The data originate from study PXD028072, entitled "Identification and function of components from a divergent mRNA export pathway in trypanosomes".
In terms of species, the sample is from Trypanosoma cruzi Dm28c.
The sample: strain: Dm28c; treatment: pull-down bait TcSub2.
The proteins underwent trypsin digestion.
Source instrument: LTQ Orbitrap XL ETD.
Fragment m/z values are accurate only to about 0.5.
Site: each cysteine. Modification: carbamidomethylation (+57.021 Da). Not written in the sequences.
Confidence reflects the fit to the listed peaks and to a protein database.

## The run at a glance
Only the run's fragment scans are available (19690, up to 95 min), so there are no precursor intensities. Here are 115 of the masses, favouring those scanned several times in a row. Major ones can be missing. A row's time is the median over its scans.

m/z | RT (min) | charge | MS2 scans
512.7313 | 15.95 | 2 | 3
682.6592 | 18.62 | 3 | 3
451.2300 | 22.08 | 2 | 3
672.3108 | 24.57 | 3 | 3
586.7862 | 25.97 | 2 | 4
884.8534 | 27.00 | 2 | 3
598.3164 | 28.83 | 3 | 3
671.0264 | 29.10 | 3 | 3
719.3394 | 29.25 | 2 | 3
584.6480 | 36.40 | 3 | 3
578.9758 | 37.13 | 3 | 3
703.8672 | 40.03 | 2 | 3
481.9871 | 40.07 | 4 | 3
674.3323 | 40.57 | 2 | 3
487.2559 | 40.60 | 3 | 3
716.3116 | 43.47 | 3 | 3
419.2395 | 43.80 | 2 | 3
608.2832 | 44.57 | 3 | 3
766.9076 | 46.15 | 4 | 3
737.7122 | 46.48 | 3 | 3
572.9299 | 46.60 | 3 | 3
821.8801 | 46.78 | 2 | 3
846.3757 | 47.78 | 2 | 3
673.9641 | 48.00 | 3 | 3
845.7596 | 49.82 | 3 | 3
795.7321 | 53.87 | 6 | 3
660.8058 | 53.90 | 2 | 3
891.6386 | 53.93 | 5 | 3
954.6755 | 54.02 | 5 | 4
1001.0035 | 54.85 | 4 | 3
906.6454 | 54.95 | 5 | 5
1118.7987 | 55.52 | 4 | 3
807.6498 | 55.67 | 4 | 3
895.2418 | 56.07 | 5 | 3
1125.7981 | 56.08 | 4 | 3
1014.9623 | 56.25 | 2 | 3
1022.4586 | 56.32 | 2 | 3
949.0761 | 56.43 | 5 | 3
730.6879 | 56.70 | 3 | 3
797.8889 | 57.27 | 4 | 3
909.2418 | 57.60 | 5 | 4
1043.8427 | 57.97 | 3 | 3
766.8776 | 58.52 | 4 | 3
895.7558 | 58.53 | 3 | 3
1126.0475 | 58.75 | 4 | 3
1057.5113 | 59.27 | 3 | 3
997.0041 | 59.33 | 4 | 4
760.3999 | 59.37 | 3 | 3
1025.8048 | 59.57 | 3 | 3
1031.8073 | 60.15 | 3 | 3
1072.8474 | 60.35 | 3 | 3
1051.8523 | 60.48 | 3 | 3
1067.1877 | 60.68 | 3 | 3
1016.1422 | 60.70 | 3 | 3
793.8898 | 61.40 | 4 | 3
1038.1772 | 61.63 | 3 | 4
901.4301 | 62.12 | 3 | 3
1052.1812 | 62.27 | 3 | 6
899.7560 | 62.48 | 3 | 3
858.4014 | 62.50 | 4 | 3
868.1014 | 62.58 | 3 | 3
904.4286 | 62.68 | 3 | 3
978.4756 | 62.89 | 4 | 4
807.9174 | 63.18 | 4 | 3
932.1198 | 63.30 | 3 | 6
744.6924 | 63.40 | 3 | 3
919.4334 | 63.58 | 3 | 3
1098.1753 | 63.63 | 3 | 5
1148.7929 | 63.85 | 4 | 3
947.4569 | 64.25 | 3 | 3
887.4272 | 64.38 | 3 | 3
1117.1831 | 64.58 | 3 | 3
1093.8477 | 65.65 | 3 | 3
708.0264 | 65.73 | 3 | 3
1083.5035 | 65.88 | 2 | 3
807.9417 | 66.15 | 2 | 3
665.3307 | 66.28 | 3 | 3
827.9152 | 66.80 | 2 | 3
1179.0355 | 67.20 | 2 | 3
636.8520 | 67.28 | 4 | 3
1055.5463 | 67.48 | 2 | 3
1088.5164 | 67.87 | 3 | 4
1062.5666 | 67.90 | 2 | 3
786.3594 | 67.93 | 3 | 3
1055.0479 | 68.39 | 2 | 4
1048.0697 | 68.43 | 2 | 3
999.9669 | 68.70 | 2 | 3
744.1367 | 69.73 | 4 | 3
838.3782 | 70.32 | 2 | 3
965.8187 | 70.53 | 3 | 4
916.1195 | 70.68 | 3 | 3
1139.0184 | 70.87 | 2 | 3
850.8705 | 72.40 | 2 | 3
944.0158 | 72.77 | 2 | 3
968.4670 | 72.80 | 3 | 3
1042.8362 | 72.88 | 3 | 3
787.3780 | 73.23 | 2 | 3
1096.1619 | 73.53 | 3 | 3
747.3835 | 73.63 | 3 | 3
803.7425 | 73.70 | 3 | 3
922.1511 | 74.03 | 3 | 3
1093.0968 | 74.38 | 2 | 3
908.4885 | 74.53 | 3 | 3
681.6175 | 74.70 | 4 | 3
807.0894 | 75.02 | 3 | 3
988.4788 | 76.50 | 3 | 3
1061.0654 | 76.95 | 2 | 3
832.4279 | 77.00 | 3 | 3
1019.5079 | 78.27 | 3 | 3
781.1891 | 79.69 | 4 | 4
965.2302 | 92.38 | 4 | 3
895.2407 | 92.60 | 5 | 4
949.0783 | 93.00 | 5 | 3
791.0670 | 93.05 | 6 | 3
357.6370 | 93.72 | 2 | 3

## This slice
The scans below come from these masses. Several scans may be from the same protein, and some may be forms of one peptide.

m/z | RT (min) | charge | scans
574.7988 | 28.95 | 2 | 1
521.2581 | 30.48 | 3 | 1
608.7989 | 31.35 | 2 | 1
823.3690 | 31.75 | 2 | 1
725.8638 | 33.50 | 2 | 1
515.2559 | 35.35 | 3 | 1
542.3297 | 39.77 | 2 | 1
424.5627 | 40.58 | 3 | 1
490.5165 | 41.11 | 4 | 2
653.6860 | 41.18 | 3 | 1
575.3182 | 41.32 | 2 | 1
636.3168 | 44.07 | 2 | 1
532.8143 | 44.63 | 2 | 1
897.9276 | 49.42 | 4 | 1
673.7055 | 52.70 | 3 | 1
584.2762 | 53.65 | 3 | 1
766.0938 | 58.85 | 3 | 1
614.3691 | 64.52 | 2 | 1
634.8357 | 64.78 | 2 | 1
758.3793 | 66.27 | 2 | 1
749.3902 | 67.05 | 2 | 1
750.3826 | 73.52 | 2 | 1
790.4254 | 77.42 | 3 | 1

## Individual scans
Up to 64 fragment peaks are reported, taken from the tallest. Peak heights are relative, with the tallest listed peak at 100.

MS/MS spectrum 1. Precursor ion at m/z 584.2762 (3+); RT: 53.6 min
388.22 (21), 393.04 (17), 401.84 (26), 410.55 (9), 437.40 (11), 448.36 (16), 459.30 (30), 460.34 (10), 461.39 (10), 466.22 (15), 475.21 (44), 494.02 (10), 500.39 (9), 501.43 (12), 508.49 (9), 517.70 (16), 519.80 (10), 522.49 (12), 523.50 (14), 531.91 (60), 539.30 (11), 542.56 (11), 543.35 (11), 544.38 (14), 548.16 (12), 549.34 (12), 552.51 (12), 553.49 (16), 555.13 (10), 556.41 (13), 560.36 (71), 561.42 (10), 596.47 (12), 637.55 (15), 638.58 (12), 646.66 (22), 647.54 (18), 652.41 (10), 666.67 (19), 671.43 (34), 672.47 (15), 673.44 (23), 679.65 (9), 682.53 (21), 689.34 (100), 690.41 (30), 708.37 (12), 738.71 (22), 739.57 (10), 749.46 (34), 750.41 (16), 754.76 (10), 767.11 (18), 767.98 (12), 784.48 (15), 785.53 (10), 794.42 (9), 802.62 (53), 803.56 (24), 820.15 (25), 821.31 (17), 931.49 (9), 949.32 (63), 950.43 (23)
Identified fragments: y6 (689.34) | y5 (560.36) | b8 (949.32) | b9^2 (531.91) | b14^2 or y7 (802.62) | b8^2 (475.21) | y4 (459.30) | y7^2 or b7-H2O^2 (401.84) | b8+i (950.43) | b12^2 (682.53) | y3 (388.22) | y8^2 or b8-H2O^2 (466.22) | b10^2 (596.47) | y4+i (460.34) | y5+i (561.42) | y8 (931.49)
First choice: YAHMDMAELETALQK
Certainty: very strong
Alternatives: none found

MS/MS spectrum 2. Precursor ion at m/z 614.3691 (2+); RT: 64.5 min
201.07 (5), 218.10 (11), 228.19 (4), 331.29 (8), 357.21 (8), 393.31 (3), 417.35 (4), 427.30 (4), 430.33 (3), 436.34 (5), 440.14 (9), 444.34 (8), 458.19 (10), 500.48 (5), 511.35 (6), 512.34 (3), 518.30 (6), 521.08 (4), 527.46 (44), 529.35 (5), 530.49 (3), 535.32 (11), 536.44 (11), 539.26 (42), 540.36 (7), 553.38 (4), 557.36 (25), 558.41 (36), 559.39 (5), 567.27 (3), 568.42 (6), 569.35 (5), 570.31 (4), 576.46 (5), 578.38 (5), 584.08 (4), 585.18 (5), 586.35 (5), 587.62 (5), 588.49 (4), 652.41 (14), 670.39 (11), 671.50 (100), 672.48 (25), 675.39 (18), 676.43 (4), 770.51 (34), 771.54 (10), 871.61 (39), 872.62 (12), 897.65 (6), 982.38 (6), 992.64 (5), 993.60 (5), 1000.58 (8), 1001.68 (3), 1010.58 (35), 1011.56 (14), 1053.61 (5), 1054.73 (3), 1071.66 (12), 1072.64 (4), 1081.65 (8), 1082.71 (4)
Identified fragments: y6 (671.50) | y10-H2O^2 (527.46) | b6-H2O (539.26) | y8 (871.61) | y5 (558.41) | b10 (1010.58) | y7 (770.51) | b6 (557.36) | y6+i (672.48) | b10+i (1011.56) | b7-H2O (652.41) | y10 (1071.66) | y8+i (872.62) | b7 (670.39) | y2 (218.10) | y10^2 (536.44) | y7+i (771.54) | b5 (458.19) | b5-H2O (440.14) | y9 (1000.58) | b11 (1081.65) | y4 (444.34) | b4 (357.21) | y3 (331.29) | b9 (897.65) | y5+i (559.39) | a6 (529.35) | y2-NH3 (201.07) | b10-H2O (992.64) | y8^2 (436.34) | y10+i (1072.64) | b3 (228.19) | b11+i (1082.71) | y9+i (1001.68) | a5 (430.33)
First choice: GVAETVINILAK
Certainty: very strong
Alternatives: none found

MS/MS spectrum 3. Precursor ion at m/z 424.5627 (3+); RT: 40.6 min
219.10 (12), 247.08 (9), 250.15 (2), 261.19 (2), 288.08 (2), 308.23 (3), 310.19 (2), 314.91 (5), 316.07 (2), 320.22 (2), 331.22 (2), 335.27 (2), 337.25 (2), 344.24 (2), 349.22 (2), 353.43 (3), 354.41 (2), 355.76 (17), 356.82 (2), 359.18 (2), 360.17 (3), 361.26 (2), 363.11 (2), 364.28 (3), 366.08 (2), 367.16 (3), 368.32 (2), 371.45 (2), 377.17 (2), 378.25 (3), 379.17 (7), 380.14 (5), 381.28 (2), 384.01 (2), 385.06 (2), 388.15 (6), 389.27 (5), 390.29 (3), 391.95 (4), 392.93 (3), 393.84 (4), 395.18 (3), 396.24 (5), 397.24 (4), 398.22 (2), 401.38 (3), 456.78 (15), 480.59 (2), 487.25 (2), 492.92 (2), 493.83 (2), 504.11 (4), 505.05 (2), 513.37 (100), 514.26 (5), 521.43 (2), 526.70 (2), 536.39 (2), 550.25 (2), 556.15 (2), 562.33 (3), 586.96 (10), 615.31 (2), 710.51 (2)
Identified fragments: y9^2 (513.37) | y6^2 (355.76) | y8^2 (456.78) | a2 (219.10) | y10^2 (586.96) | b2 (247.08) | b5 (562.33) | b3 (360.17) | y2 (288.08)
First choice: VFISDPTSHIR
Certainty: very strong
Alternatives: none found

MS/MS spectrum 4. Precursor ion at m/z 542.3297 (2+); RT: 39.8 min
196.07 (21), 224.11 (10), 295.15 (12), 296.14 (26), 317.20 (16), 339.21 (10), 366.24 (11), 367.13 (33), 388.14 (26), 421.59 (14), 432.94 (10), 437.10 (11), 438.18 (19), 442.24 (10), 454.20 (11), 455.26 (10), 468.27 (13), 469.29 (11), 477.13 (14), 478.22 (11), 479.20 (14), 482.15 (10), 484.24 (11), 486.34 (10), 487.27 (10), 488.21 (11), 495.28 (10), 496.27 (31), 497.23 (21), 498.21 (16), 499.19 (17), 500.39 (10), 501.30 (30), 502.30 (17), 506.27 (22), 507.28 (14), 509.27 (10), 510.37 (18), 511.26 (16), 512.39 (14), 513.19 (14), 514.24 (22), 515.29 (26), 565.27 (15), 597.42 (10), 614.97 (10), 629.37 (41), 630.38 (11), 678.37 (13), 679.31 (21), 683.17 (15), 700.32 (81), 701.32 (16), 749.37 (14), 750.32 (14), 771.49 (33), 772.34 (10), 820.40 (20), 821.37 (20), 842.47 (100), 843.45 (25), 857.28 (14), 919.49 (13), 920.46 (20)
Identified fragments: y9 (842.47) | y7 (700.32) | y6 (629.37) | b4-NH3 (367.13) | y8 (771.49) | y5 (501.30) | b3-NH3 (296.14) | y4 (388.14) | y9+i (843.45) | b7-NH3 (679.31) | b10-NH3 (920.46) | b9-H2O (820.40) | b5-NH3 (438.18) | y3 (317.20) | y7+i (701.32) | b6-H2O (565.27) | b8-H2O (749.37) | b10-H2O (919.49) | b7-H2O (678.37) | b3-H2O (295.15) | b4-H2O (366.24) | y6+i (630.38) | y5-NH3 (484.24) | b2-H2O (224.11) | y8+i (772.34)
First choice: QIAAAQIAAVK
Certainty: very strong
Alternatives: none found

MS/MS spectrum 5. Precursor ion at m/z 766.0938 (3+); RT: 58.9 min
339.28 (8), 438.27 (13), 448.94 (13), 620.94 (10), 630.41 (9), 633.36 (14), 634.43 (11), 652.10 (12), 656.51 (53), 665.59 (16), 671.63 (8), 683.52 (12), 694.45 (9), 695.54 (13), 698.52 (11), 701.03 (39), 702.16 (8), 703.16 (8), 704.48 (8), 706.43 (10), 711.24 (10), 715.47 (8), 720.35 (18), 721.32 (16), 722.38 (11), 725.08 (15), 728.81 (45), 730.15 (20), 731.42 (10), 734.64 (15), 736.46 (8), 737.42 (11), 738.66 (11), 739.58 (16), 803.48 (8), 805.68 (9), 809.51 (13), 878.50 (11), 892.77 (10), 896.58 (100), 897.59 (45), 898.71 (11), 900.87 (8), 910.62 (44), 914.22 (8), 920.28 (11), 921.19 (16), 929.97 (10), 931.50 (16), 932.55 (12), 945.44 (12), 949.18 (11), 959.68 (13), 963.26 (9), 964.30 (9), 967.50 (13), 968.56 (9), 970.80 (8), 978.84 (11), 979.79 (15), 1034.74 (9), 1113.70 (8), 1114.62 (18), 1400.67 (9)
Identified fragments: y8 (896.58) | b14-H2O^2 (656.51) | y8+i (897.59) | b15^2 (701.03) | b10 (931.50) | b14^2 (665.59) | y19^2 (979.79) | y9 (967.50) | y8^2 (448.94) | b5 (438.27) | b10+i (932.55) | y13^2 (683.52) | y6 (698.52) | y8-H2O (878.50) | y18^2 (929.97) | b13-H2O^2 (620.94) | b8 (706.43) | b15 (1400.67) | y9+i (968.56) | b4 (339.28) | b9 (803.48)
First choice: GPAIVGPNPQPETAAPTPLTVLR
Certainty: strong
Alternatives: none found

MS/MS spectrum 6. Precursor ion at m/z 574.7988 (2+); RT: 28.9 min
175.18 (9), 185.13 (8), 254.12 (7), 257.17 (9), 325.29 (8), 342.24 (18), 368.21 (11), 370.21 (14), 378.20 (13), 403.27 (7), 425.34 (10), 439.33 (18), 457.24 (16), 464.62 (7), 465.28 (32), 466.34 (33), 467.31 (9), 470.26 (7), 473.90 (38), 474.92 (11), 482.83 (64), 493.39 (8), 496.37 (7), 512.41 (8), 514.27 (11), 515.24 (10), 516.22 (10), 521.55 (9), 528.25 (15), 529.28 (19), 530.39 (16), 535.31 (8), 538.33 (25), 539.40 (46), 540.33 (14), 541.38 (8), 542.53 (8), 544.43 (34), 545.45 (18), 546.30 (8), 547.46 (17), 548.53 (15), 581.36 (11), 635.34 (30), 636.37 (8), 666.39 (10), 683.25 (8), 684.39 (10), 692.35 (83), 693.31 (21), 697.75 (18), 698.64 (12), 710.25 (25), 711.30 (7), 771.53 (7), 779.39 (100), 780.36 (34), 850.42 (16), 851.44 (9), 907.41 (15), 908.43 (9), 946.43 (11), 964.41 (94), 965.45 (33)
Identified fragments: y9 (779.39) | y12 (964.41) | y8 (692.35) | y12^2 (482.83) | y13^2 (539.40) | y9+i (780.36) | y12+i (965.45) | y5 (465.28) | y7 (635.34) | y8+i (693.31) | b6-H2O (439.33) | a5 (342.24) | y10 (850.42) | b6 (457.24) | y11 (907.41) | b5 (370.21) | y4 (378.20) | y12-H2O (946.43) | b7 (514.27) | b9-H2O (666.39) | b9 (684.39) | y11+i (908.43) | y10+i (851.44) | b2 (185.13) | y7+i (636.37) | b10 (771.53) | b7-H2O (496.37)
First choice: ALGGASGGLSSGSK
Certainty: very strong
Alternatives: none found

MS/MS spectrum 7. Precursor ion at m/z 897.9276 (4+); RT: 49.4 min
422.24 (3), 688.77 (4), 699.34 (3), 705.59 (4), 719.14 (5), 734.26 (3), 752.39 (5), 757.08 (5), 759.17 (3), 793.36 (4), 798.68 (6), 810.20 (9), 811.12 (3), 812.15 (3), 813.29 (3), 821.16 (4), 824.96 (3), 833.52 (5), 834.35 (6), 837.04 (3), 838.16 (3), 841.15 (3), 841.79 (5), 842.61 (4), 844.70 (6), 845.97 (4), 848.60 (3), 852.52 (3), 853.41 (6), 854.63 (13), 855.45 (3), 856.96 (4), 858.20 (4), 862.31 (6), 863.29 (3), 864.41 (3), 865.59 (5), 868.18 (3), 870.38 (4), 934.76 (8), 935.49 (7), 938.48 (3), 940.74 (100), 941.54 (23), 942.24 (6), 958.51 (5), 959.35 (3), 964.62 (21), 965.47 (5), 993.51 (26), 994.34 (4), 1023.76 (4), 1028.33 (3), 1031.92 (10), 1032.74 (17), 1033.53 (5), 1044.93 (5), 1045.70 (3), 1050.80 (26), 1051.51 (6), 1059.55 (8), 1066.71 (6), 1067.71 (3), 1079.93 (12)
Identified fragments: y25^3 (940.74) | y29^3 (1050.80) | y27^3 (993.51) | y26^3 (964.62) | y30^3 (1079.93) | y18^2 or y28^3 (1031.92) | y7 (810.20) | y7+i (811.12) | b7 (699.34)
First choice: [-17.0265]-QQLSGDSAPAEESQDHRPATLAHIQQNFGVMSR
Certainty: strong
Alternatives: none found

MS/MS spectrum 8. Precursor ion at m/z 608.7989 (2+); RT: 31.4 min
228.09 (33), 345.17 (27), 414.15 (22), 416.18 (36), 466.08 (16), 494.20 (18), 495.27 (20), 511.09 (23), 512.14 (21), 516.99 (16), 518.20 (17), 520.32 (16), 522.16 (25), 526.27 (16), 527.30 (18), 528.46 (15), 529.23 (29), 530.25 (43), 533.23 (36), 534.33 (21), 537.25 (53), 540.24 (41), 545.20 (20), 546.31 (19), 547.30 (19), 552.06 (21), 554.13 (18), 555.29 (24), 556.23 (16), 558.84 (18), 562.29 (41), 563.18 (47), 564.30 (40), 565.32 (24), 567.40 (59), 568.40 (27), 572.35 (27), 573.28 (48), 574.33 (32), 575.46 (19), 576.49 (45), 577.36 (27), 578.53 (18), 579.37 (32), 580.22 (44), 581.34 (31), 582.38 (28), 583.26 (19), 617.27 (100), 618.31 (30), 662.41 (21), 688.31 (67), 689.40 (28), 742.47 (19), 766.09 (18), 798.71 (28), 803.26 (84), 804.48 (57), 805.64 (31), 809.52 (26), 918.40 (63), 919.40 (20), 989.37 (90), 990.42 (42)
Identified fragments: y6 (617.27) | y10 (989.37) | y8 (803.26) | y7 (688.31) | y9 (918.40) | y5 (530.25) | y10+i (990.42) | y4 (416.18) | b2 (228.09) | y6+i (618.31) | b5 (529.23) | y7+i (689.40) | y3 (345.17) | b5-H2O (511.09) | b4 (414.15) | y9+i (919.40) | y10^2 (495.27)
First choice: LNADDASNAAVR
Certainty: very strong
Alternatives: none found

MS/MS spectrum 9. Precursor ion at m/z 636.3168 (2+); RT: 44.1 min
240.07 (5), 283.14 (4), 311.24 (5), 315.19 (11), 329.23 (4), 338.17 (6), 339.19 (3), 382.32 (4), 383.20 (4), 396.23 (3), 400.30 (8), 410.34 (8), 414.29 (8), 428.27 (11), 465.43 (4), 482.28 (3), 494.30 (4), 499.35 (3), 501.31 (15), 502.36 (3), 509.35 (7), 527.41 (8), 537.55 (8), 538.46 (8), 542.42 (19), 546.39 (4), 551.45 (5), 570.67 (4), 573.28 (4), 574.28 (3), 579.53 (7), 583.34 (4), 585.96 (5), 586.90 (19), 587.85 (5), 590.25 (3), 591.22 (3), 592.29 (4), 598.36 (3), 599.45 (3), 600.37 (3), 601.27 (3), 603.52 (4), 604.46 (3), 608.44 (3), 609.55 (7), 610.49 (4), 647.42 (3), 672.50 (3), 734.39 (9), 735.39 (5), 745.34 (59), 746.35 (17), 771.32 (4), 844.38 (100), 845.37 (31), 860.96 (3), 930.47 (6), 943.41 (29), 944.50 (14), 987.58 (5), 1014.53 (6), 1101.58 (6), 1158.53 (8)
Identified fragments: y6 (844.38) | y5 (745.34) | y6+i (845.37) | y7 (943.41) | y9-H2O^2 (542.42) | y5+i (746.35) | y3 (501.31) | y7+i (944.50) | b5 (428.27) | a5 (400.30) | b6 (527.41) | b5-H2O (410.34) | y10 (1158.53) | b6-H2O (509.35) | y9 (1101.58) | y8 (1014.53) | y2 (338.17) | b4-H2O (311.24) | b3-H2O (240.07) | b8 (771.32) | b4 (329.23) | y4-H2O (598.36) | y3+i (502.36)
First choice: IGSAVVEDYYR
Certainty: very strong
Alternatives: none found

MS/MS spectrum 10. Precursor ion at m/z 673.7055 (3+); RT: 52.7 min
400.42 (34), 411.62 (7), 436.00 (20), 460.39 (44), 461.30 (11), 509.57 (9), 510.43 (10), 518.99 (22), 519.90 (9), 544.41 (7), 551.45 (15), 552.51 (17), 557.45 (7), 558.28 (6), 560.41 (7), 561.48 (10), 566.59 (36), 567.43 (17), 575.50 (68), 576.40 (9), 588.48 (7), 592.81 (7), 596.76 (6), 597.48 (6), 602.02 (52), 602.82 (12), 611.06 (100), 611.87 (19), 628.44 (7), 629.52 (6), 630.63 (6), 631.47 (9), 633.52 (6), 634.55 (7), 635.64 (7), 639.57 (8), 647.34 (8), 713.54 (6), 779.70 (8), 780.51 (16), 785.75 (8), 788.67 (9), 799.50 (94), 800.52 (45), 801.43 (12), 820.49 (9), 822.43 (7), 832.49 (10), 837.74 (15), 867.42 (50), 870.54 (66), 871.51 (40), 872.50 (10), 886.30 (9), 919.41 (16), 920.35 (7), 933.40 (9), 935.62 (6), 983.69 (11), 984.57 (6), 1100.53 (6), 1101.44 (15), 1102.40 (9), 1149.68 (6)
Identified fragments: b11^2 (611.06) | y9 (799.50) | b10^2 (575.50) | y10 (870.54) | b11-H2O^2 (602.02) | y9+i (800.52) | y10+i (871.51) | b10-H2O^2 (566.59) | y9^2 (400.42) | b9^2 (518.99) | y10^2 (436.00) | y11 (983.69) | y7 (631.47) | y14-H2O^2 (634.55) | y6 (560.41) | b8 (935.62) | b10 (1149.68) | y11+i (984.57)
First choice: GRPYLFSNTIAPAAVGGSLK
Certainty: strong
Alternatives: none found

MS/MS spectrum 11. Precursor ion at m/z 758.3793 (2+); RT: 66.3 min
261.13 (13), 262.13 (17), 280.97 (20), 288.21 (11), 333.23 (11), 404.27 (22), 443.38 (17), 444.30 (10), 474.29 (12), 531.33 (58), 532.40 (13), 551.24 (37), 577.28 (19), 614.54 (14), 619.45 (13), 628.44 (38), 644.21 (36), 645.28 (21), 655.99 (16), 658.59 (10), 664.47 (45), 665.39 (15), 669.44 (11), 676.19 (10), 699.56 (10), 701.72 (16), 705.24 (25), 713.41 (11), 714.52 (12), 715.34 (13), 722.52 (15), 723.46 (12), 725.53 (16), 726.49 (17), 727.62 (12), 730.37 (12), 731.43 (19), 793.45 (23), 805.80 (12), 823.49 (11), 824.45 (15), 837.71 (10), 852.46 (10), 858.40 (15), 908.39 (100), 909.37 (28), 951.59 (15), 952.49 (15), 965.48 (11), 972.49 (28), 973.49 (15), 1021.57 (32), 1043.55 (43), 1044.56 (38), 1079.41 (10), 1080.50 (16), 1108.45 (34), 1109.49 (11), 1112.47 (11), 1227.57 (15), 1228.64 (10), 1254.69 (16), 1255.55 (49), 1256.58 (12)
Identified fragments: y8 (908.39) | y11 (1255.55) | y6 (664.47) | y11^2 (628.44) | y5 (551.24) | y10 (1108.45) | y9 (1021.57) | y8+i (909.37) | y7 (793.45) | y4 (404.27) | y2 (262.13) | b11 (1254.69) | y6+i (665.39) | b2 (261.13) | y11+i (1256.58) | y3 (333.23) | b9 (1112.47) | b8 (965.48) | y10+i (1109.49) | b7 (852.46)
First choice: IFFSLDELM[+15.9949]AASR
Certainty: very strong
Alternatives: none found

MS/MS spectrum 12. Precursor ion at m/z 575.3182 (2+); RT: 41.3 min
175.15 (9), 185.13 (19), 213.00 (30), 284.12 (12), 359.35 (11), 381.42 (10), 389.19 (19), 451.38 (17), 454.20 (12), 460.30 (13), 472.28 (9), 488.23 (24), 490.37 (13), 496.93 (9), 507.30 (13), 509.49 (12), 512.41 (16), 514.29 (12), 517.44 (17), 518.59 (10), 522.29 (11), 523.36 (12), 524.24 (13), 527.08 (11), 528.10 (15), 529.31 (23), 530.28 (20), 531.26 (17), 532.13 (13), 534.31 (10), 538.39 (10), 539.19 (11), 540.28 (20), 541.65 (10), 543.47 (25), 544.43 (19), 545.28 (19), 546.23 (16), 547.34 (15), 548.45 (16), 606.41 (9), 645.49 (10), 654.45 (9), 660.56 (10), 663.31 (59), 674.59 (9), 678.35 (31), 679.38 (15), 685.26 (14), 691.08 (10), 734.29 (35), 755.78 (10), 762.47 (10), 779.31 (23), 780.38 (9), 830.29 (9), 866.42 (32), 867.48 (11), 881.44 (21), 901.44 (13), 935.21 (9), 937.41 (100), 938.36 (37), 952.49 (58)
Identified fragments: y9 (937.41) | y9+i (938.36) | y8 (866.42) | y6 (678.35) | b2 (213.00) | y7 (779.31) | a2 (185.13) | y6+i (679.38) | y4 (490.37) | b3 (284.12) | b5-H2O (454.20) | y8+i (867.48) | y7+i (780.38) | b5 or y4-H2O (472.28) | y1 (175.15)
First choice: LVASTTSMLAR
Certainty: very strong
Alternatives: none found

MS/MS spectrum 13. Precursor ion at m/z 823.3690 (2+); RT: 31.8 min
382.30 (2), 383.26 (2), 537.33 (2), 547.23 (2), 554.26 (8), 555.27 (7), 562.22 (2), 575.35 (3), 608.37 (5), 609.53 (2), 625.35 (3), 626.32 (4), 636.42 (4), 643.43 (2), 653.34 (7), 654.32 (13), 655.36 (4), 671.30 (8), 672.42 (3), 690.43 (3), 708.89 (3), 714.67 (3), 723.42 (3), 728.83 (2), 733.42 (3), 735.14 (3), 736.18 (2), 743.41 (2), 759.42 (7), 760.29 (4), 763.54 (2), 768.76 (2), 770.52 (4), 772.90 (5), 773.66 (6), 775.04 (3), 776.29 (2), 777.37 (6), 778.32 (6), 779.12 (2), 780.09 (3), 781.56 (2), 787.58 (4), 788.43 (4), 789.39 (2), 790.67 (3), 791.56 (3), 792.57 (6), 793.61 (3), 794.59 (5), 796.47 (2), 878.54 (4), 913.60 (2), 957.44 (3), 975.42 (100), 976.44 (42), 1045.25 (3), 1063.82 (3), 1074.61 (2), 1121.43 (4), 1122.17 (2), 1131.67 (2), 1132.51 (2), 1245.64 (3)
Identified fragments: y9 (975.42) | y9+i (976.44) | b7-NH3 (654.32) | b7 (671.30) | b6-H2O (554.26) | b7-H2O (653.34) | y7 (777.37) | y8 (878.54) | b7-NH3+i (655.36) | y6 (690.43) | y12 (1245.64) | y5 (575.35) | y9-H2O (957.44) | b4-H2O (383.26) | y10 (1074.61) | y11 (1131.67)
First choice: EAAENGVPTSDAAEER
Certainty: very strong
Alternatives: none found

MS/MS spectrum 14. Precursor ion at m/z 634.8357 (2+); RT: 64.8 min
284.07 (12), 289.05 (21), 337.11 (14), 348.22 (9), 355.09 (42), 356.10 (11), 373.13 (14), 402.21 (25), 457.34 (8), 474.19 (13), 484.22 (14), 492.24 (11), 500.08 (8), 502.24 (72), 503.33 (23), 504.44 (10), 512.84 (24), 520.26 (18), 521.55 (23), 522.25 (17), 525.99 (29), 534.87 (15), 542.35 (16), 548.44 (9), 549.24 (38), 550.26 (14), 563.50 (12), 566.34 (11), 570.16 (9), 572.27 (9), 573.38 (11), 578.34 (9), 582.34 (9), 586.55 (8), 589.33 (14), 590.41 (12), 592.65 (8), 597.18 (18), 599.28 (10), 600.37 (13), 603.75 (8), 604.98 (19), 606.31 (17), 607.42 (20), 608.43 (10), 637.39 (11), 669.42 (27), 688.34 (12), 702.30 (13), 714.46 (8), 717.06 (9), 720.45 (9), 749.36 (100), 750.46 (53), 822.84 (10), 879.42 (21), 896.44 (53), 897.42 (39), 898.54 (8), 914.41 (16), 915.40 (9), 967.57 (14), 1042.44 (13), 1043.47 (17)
Identified fragments: y6 (749.36) | b5-H2O (502.24) | y7 (896.44) | y6+i (750.46) | b4-H2O (355.09) | y7+i (897.42) | y4 (549.24) | y3 (402.21) | b5-H2O+i (503.33) | y2 (289.05) | y7-NH3 (879.42) | b5 (520.26) | y9^2 (534.87) | y4+i (550.26) | y8 (967.57) | y8^2 (484.22) | b4 (373.13) | b7-H2O (702.30) | b3-H2O (284.07) | b4-H2O+i (356.10)
First choice: EATAFLSFLNR
Certainty: very strong
Alternatives: none found

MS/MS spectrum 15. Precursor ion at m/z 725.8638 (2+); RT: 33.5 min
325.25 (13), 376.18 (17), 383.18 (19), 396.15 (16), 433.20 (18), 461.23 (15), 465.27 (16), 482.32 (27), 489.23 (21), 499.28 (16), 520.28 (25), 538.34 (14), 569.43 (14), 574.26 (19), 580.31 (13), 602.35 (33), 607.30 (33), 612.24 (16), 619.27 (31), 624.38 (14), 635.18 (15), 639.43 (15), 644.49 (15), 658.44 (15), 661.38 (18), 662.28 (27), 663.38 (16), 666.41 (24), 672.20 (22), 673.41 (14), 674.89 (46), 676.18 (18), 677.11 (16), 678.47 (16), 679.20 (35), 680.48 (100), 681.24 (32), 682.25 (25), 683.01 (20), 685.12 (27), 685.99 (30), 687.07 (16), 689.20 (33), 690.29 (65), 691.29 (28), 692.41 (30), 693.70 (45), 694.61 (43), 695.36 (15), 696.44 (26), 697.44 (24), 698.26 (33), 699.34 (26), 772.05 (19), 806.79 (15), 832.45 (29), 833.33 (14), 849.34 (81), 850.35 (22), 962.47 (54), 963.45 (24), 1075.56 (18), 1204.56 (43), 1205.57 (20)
Identified fragments: y8 (849.34) | y9 (962.47) | y11 (1204.56) | y6 (607.30) | b5 (602.35) | y5 (520.28) | y9+i (963.45) | y8+i (850.35) | b4 (489.23) | y11+i (1205.57) | a5 (574.26) | y4 (433.20) | y10 (1075.56) | b3 (376.18) | a4 (461.23) | y10^2 (538.34)
First choice: VM[+15.9949]ELLQNSSSAQK
Certainty: very strong
Alternatives: none found

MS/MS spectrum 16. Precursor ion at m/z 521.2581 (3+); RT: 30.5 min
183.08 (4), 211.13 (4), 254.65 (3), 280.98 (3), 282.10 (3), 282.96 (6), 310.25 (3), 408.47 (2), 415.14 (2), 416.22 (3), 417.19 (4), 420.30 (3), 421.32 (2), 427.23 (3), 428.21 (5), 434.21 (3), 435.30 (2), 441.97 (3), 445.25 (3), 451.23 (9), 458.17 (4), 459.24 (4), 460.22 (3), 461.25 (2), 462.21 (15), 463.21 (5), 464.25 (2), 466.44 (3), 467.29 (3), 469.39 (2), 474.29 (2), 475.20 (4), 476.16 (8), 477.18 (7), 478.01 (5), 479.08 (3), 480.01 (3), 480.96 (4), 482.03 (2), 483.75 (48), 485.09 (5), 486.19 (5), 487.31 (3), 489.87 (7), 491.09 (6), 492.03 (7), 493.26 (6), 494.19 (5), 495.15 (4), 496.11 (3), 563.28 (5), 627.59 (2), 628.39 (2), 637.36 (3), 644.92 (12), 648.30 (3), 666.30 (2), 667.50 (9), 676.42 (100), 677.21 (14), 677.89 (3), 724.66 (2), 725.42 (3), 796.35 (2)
Identified fragments: y12^2 (676.42) | y13^3 (483.75) | b12^2 (644.92) | y12^3 (451.23) | y12-H2O^2 (667.50) | y8-NH3^2 or y8-H2O^2 (476.16) | b2 (211.13) | y5 (637.36)
First choice: LPPGTQESDEPHVR
Certainty: very strong
Alternatives: none found

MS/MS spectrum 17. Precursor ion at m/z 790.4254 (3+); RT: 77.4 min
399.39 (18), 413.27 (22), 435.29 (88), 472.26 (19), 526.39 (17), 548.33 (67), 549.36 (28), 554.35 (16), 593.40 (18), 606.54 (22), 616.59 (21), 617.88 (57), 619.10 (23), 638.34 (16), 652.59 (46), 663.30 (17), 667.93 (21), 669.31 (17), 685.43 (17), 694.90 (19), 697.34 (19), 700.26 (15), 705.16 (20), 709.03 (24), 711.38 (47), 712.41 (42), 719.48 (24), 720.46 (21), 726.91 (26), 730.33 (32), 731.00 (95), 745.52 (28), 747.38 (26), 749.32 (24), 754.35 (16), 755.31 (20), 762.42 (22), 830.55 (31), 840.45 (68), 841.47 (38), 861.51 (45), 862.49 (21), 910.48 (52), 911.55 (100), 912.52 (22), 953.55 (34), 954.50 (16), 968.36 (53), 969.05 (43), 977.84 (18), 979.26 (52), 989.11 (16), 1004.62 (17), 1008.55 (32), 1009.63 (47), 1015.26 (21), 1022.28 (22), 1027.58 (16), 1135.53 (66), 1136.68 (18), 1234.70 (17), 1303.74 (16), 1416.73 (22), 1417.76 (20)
Identified fragments: b16^2 (911.55) | y3 (435.29) | y6 (840.45) | y4 (548.33) | b10 (1135.53) | y10^2 (617.88) | b17^2 (968.36) | b8 (910.48) | y17^2 (979.26) | y5 (711.38) | b12^2 (652.59) | y6+i (841.47) | y7 (953.55) | y12^2 (730.33) | y4+i (549.36) | b13^2 (709.03) | b13 (1416.73) | b3 (413.27) | b13+i (1417.76) | b10+i (1136.68) | y10 (1234.70) | y7+i (954.50) | b12 (1303.74)
First choice: LWLPADDVPQPAILEYIPYR
Certainty: strong
Alternatives: none found

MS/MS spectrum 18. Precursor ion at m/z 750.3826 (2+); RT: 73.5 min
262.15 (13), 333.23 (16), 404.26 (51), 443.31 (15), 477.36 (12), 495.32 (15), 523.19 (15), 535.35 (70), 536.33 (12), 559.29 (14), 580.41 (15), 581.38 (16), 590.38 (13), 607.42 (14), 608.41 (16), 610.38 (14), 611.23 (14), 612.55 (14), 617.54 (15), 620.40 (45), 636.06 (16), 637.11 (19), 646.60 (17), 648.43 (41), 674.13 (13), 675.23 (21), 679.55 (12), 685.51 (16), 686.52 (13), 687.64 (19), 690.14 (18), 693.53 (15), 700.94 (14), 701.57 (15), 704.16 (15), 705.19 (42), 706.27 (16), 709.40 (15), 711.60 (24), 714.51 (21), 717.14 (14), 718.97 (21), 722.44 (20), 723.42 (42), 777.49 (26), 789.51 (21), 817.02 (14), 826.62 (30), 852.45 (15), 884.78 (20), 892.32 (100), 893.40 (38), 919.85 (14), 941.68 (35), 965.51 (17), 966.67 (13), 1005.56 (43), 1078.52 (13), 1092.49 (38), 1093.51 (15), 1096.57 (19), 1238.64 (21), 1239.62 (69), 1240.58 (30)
Against scan 11, this peptide measures about 15.99 Da lighter. The peaks in common include scan 11's b7, b8, y2, y3 and y4. Moved by the same mass: scan 11's b9 to 1096.57, b11 to 1238.64, y5 to 535.35, y6 to 648.43, y7 to 777.49.
Identified fragments: y8 (892.32) | y5 (535.35) | y11 (1239.62) | y4 (404.26) | y11^2 (620.40) | y9 (1005.56) | b6 (723.42) | y6 (648.43) | y8+i (893.40) | y10 (1092.49) | y11+i (1240.58) | y7 (777.49) | b11 (1238.64) | b9 (1096.57) | b8 (965.51) | y3 (333.23) | b5 (608.41) | b7 (852.45) | b4 (495.32) | a5 (580.41) | y10+i (1093.51) | b5-H2O (590.38) | b9-H2O (1078.52) | y2 (262.15) | b4-H2O (477.36) | y5+i (536.33)
First choice: IFFSLDELMAASR
Certainty: very strong
Alternatives: none found

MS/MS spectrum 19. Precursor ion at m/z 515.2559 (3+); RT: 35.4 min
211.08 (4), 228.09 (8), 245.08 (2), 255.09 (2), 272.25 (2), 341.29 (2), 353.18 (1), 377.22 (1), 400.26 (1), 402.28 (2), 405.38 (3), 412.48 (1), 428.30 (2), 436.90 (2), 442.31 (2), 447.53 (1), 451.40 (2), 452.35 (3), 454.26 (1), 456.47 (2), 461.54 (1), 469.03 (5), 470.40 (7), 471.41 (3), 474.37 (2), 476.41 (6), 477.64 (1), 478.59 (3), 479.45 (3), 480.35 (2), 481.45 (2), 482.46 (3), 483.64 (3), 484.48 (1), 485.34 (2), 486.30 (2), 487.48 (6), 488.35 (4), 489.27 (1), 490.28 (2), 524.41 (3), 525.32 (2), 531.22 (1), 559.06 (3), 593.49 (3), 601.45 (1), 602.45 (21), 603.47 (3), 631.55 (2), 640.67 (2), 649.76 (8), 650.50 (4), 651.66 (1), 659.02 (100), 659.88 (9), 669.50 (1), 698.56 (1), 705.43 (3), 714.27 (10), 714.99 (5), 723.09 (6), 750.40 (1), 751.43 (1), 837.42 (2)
Identified fragments: y12^2 (659.02) | y11^2 (602.45) | y13-H2O^2 or y13-NH3^2 (714.27) | y12-H2O^2 or y5 (649.76) | y13^2 (723.09) | y10^2 (559.06) | y3 (405.38) | b3 (341.29)
First choice: VQLSAAHSTEDVMR
Certainty: very strong
Alternatives: none found

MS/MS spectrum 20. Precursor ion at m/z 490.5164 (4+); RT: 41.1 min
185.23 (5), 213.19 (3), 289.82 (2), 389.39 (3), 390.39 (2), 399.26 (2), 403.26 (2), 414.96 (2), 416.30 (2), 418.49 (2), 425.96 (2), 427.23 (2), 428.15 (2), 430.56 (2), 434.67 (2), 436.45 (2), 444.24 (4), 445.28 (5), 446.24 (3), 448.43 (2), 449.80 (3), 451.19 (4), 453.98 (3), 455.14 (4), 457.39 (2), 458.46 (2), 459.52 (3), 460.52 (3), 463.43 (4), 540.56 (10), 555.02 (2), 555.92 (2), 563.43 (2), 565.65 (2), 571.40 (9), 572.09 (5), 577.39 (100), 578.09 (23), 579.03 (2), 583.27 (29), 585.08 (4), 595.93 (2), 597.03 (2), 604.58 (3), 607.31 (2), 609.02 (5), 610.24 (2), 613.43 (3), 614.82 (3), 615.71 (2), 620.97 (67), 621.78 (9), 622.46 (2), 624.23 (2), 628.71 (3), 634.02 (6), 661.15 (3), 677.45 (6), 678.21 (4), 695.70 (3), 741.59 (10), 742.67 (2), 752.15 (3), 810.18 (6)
Identified fragments: y15-H2O^3 or y15-NH3^3 (577.39) | y16^3 (620.97) | y15^3 (583.27) | y14^3 (540.56) | y13^2 (741.59) | y11^2 (677.45) | a2 (185.23) | b2 (213.19) | y3 (457.39)
First choice: VLQHGASSQRPDLIYFK
Certainty: very strong
Alternatives: none found

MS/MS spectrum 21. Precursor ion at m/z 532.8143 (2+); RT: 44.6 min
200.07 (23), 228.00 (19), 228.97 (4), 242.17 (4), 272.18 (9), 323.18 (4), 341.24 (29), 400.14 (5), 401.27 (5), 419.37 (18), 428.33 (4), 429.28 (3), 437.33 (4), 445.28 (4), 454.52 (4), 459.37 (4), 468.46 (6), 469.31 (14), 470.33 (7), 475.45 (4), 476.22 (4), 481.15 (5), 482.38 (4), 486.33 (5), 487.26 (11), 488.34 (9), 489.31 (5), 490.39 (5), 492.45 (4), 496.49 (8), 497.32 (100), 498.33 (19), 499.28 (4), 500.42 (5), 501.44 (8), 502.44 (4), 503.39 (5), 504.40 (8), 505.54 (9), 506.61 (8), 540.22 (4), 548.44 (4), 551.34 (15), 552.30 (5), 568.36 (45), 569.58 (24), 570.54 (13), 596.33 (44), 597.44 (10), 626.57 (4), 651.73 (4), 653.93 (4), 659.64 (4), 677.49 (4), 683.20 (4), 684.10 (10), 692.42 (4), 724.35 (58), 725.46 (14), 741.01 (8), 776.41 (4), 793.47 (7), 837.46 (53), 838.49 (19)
Identified fragments: y4 (497.32) | y6 (724.35) | y7 (837.46) | b5 (568.36) | y5 (596.33) | b3 (341.24) | a2 (200.07) | y7+i (838.49) | y4+i (498.33) | b2 (228.00) | y7^2 (419.37) | b5-NH3 (551.34) | b4 (469.31) | y6+i (725.46) | y5+i (597.44) | y2 (272.18) | b7 (793.47) | b5-NH3+i (552.30) | y3 (400.14) | b7-NH3 (776.41) | b3-H2O (323.18)
First choice: NILQVPQPR
Certainty: very strong
Alternatives: none found

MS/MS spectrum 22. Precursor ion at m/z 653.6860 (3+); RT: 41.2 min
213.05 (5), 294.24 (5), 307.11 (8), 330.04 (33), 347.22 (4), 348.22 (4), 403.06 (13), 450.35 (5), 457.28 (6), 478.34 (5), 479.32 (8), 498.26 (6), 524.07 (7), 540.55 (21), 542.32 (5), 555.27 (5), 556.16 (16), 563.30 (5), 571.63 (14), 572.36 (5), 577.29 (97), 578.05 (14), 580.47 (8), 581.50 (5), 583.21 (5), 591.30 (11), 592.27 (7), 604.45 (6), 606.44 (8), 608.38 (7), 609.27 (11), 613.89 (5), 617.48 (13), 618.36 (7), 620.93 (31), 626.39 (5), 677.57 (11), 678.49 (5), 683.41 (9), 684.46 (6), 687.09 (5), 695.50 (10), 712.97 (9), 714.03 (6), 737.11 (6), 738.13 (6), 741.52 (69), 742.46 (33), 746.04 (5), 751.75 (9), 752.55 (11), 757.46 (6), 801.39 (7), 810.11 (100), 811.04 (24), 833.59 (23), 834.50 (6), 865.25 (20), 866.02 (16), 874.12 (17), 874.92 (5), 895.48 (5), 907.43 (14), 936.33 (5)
The same neutral mass as scan 20, at another charge and at about the same time. The peaks in common include scan 20's b2, y3, y11^2, y13^2, y14^3 and y16^3.
Identified fragments: y14^2 (810.11) | y13^2 (741.52) | y16^3 (620.93) | b15^2 (833.59) | y14^3 (540.55) | y15^2 (874.12) | b15^3 (556.16) | b16^2 (907.43) | y11^2 (677.57) | b13^2 (695.50) | y5 (683.41) | b14^2 (751.75) | y12^2 (712.97) | b6 (606.44) | y3 (457.28) | b4 (478.34) | y7 (895.48) | b2 (213.05) | y2 (294.24)
First choice: VLQHGASSQRPDLIYFK
Certainty: very strong
Alternatives: none found

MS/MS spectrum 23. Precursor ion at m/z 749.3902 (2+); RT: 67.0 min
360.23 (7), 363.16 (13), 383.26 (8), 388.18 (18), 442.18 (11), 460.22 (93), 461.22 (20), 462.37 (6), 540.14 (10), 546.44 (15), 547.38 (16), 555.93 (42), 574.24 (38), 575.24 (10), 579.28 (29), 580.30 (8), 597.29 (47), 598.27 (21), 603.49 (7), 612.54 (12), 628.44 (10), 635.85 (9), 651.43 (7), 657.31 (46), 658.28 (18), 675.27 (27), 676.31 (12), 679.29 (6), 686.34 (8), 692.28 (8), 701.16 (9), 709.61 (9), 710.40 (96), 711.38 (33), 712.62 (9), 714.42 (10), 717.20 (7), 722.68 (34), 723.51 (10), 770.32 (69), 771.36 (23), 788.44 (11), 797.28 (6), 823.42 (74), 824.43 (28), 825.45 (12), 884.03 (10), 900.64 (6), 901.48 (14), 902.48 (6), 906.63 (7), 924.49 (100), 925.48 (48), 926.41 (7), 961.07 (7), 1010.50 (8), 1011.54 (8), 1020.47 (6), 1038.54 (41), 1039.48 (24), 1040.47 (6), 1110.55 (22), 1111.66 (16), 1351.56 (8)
Identified fragments: y8 (924.49) | y6 (710.40) | y4 (460.22) | y7 (823.42) | b6-H2O (770.32) | y8+i (925.48) | y5 (597.29) | b5-H2O (657.31) | y9^2 (555.93) | b8 (1038.54) | b4 (574.24) | y6+i (711.38) | y5-H2O (579.28) | y7+i (824.43) | b5 (675.27) | b8+i (1039.48) | y9 (1110.55) | y5+i (598.27) | y4+i (461.22) | b3 (388.18) | y9+i (1111.66) | b7 (901.48) | y3 (363.16) | b5+i (676.31) | y10^2 (612.54) | y4-H2O (442.18) | b6 (788.44) | b4+i (575.24) | a8 (1010.50) | y6-H2O (692.28) | b11 (1351.56) | y8-H2O (906.63) | a3 (360.23) | b8-H2O (1020.47) | b7+i (902.48)
First choice: [-17.0265]-QYIWTILHPSEK
Certainty: very strong
Alternatives: none found

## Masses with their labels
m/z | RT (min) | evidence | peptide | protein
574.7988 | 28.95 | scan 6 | ALGGASGGLSSGSK | 2-amino-3-ketobutyrate coenzyme A ligase, mitochondrial (V5BEA8)
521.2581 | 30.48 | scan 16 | LPPGTQESDEPHVR | C3H1-type domain-containing protein (A0A2V2W3I5)
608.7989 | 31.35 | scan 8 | LNADDASNAAVR | protein disulfide-isomerase (V5DR98)
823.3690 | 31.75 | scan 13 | EAAENGVPTSDAAEER | C3H1-type domain-containing protein (A0A2V2W3I5)
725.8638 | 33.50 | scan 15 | VM[+15.9949]ELLQNSSSAQK | 2-amino-3-ketobutyrate coenzyme A ligase, mitochondrial (V5BEA8)
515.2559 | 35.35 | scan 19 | VQLSAAHSTEDVMR | 2-amino-3-ketobutyrate coenzyme A ligase, mitochondrial (V5BEA8)
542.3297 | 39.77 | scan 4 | QIAAAQIAAVK | 2-amino-3-ketobutyrate coenzyme A ligase, mitochondrial (V5BEA8)
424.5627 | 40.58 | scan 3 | VFISDPTSHIR | Putative retrotransposon hot spot (RHS) protein (A0A2V2WQS8)
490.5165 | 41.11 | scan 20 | VLQHGASSQRPDLIYFK | C3H1-type domain-containing protein (A0A2V2W3I5)
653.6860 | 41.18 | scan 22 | VLQHGASSQRPDLIYFK | C3H1-type domain-containing protein (A0A2V2W3I5)
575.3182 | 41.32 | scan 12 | LVASTTSMLAR | Trans-splicing factor (V5BFW3)
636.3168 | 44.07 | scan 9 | IGSAVVEDYYR | C3H1-type domain-containing protein (A0A2V2W3I5)
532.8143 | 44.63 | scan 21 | NILQVPQPR | C3H1-type domain-containing protein (A0A2V2W3I5)
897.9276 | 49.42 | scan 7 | [-17.0265]-QQLSGDSAPAEESQDHRPATLAHIQQNFGVMSR | C3H1-type domain-containing protein (A0A2V2W3I5)
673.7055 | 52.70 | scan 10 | GRPYLFSNTIAPAAVGGSLK | 2-amino-3-ketobutyrate coenzyme A ligase, mitochondrial (V5BEA8)
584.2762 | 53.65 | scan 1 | YAHMDMAELETALQK | 2-amino-3-ketobutyrate coenzyme A ligase, mitochondrial (V5BEA8)
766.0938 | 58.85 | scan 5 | GPAIVGPNPQPETAAPTPLTVLR | Dipeptidyl-peptidase (V5BL63)
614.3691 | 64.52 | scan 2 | GVAETVINILAK | C3H1-type domain-containing protein (A0A2V2W3I5)
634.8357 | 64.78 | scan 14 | EATAFLSFLNR | protein disulfide-isomerase (V5DR98)
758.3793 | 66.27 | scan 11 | IFFSLDELM[+15.9949]AASR | C3H1-type domain-containing protein (A0A2V2W3I5)
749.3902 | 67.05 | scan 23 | [-17.0265]-QYIWTILHPSEK | C3H1-type domain-containing protein (A0A2V2W3I5)
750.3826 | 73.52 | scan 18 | IFFSLDELMAASR | C3H1-type domain-containing protein (A0A2V2W3I5)
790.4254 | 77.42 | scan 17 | LWLPADDVPQPAILEYIPYR | Dipeptidyl-peptidase (V5BL63)

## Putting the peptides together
- Scans 1, 4, 6, 10, 15 and 19: 6 peptides of 2-amino-3-ketobutyrate coenzyme A ligase, mitochondrial (TCDM_09537, V5BEA8). These scans cover residues 15-25, 162-176, 252-265, 275-307 and 377-390 of its 404 residues.
- Scans 2, 7, 9, 11, 13, 16, 18, 20, 21, 22 and 23: 9 peptides of C3H1-type domain-containing protein (C4B63_2g319, A0A2V2W3I5). These scans cover residues 9-24, 54-86, 389-402, 709-733, 751-762, 807-815, 858-874 and 888-898 of its 1029 residues.
- Scans 5 and 17: 2 peptides of Dipeptidyl-peptidase (TCDM_06384, V5BL63). These scans cover residues 33-52 and 534-556 of its 677 residues.
- Scans 8 and 14: 2 peptides of protein disulfide-isomerase (TCDM_14523, V5DR98). These scans cover residues 131-141 and 213-224 of its 376 residues.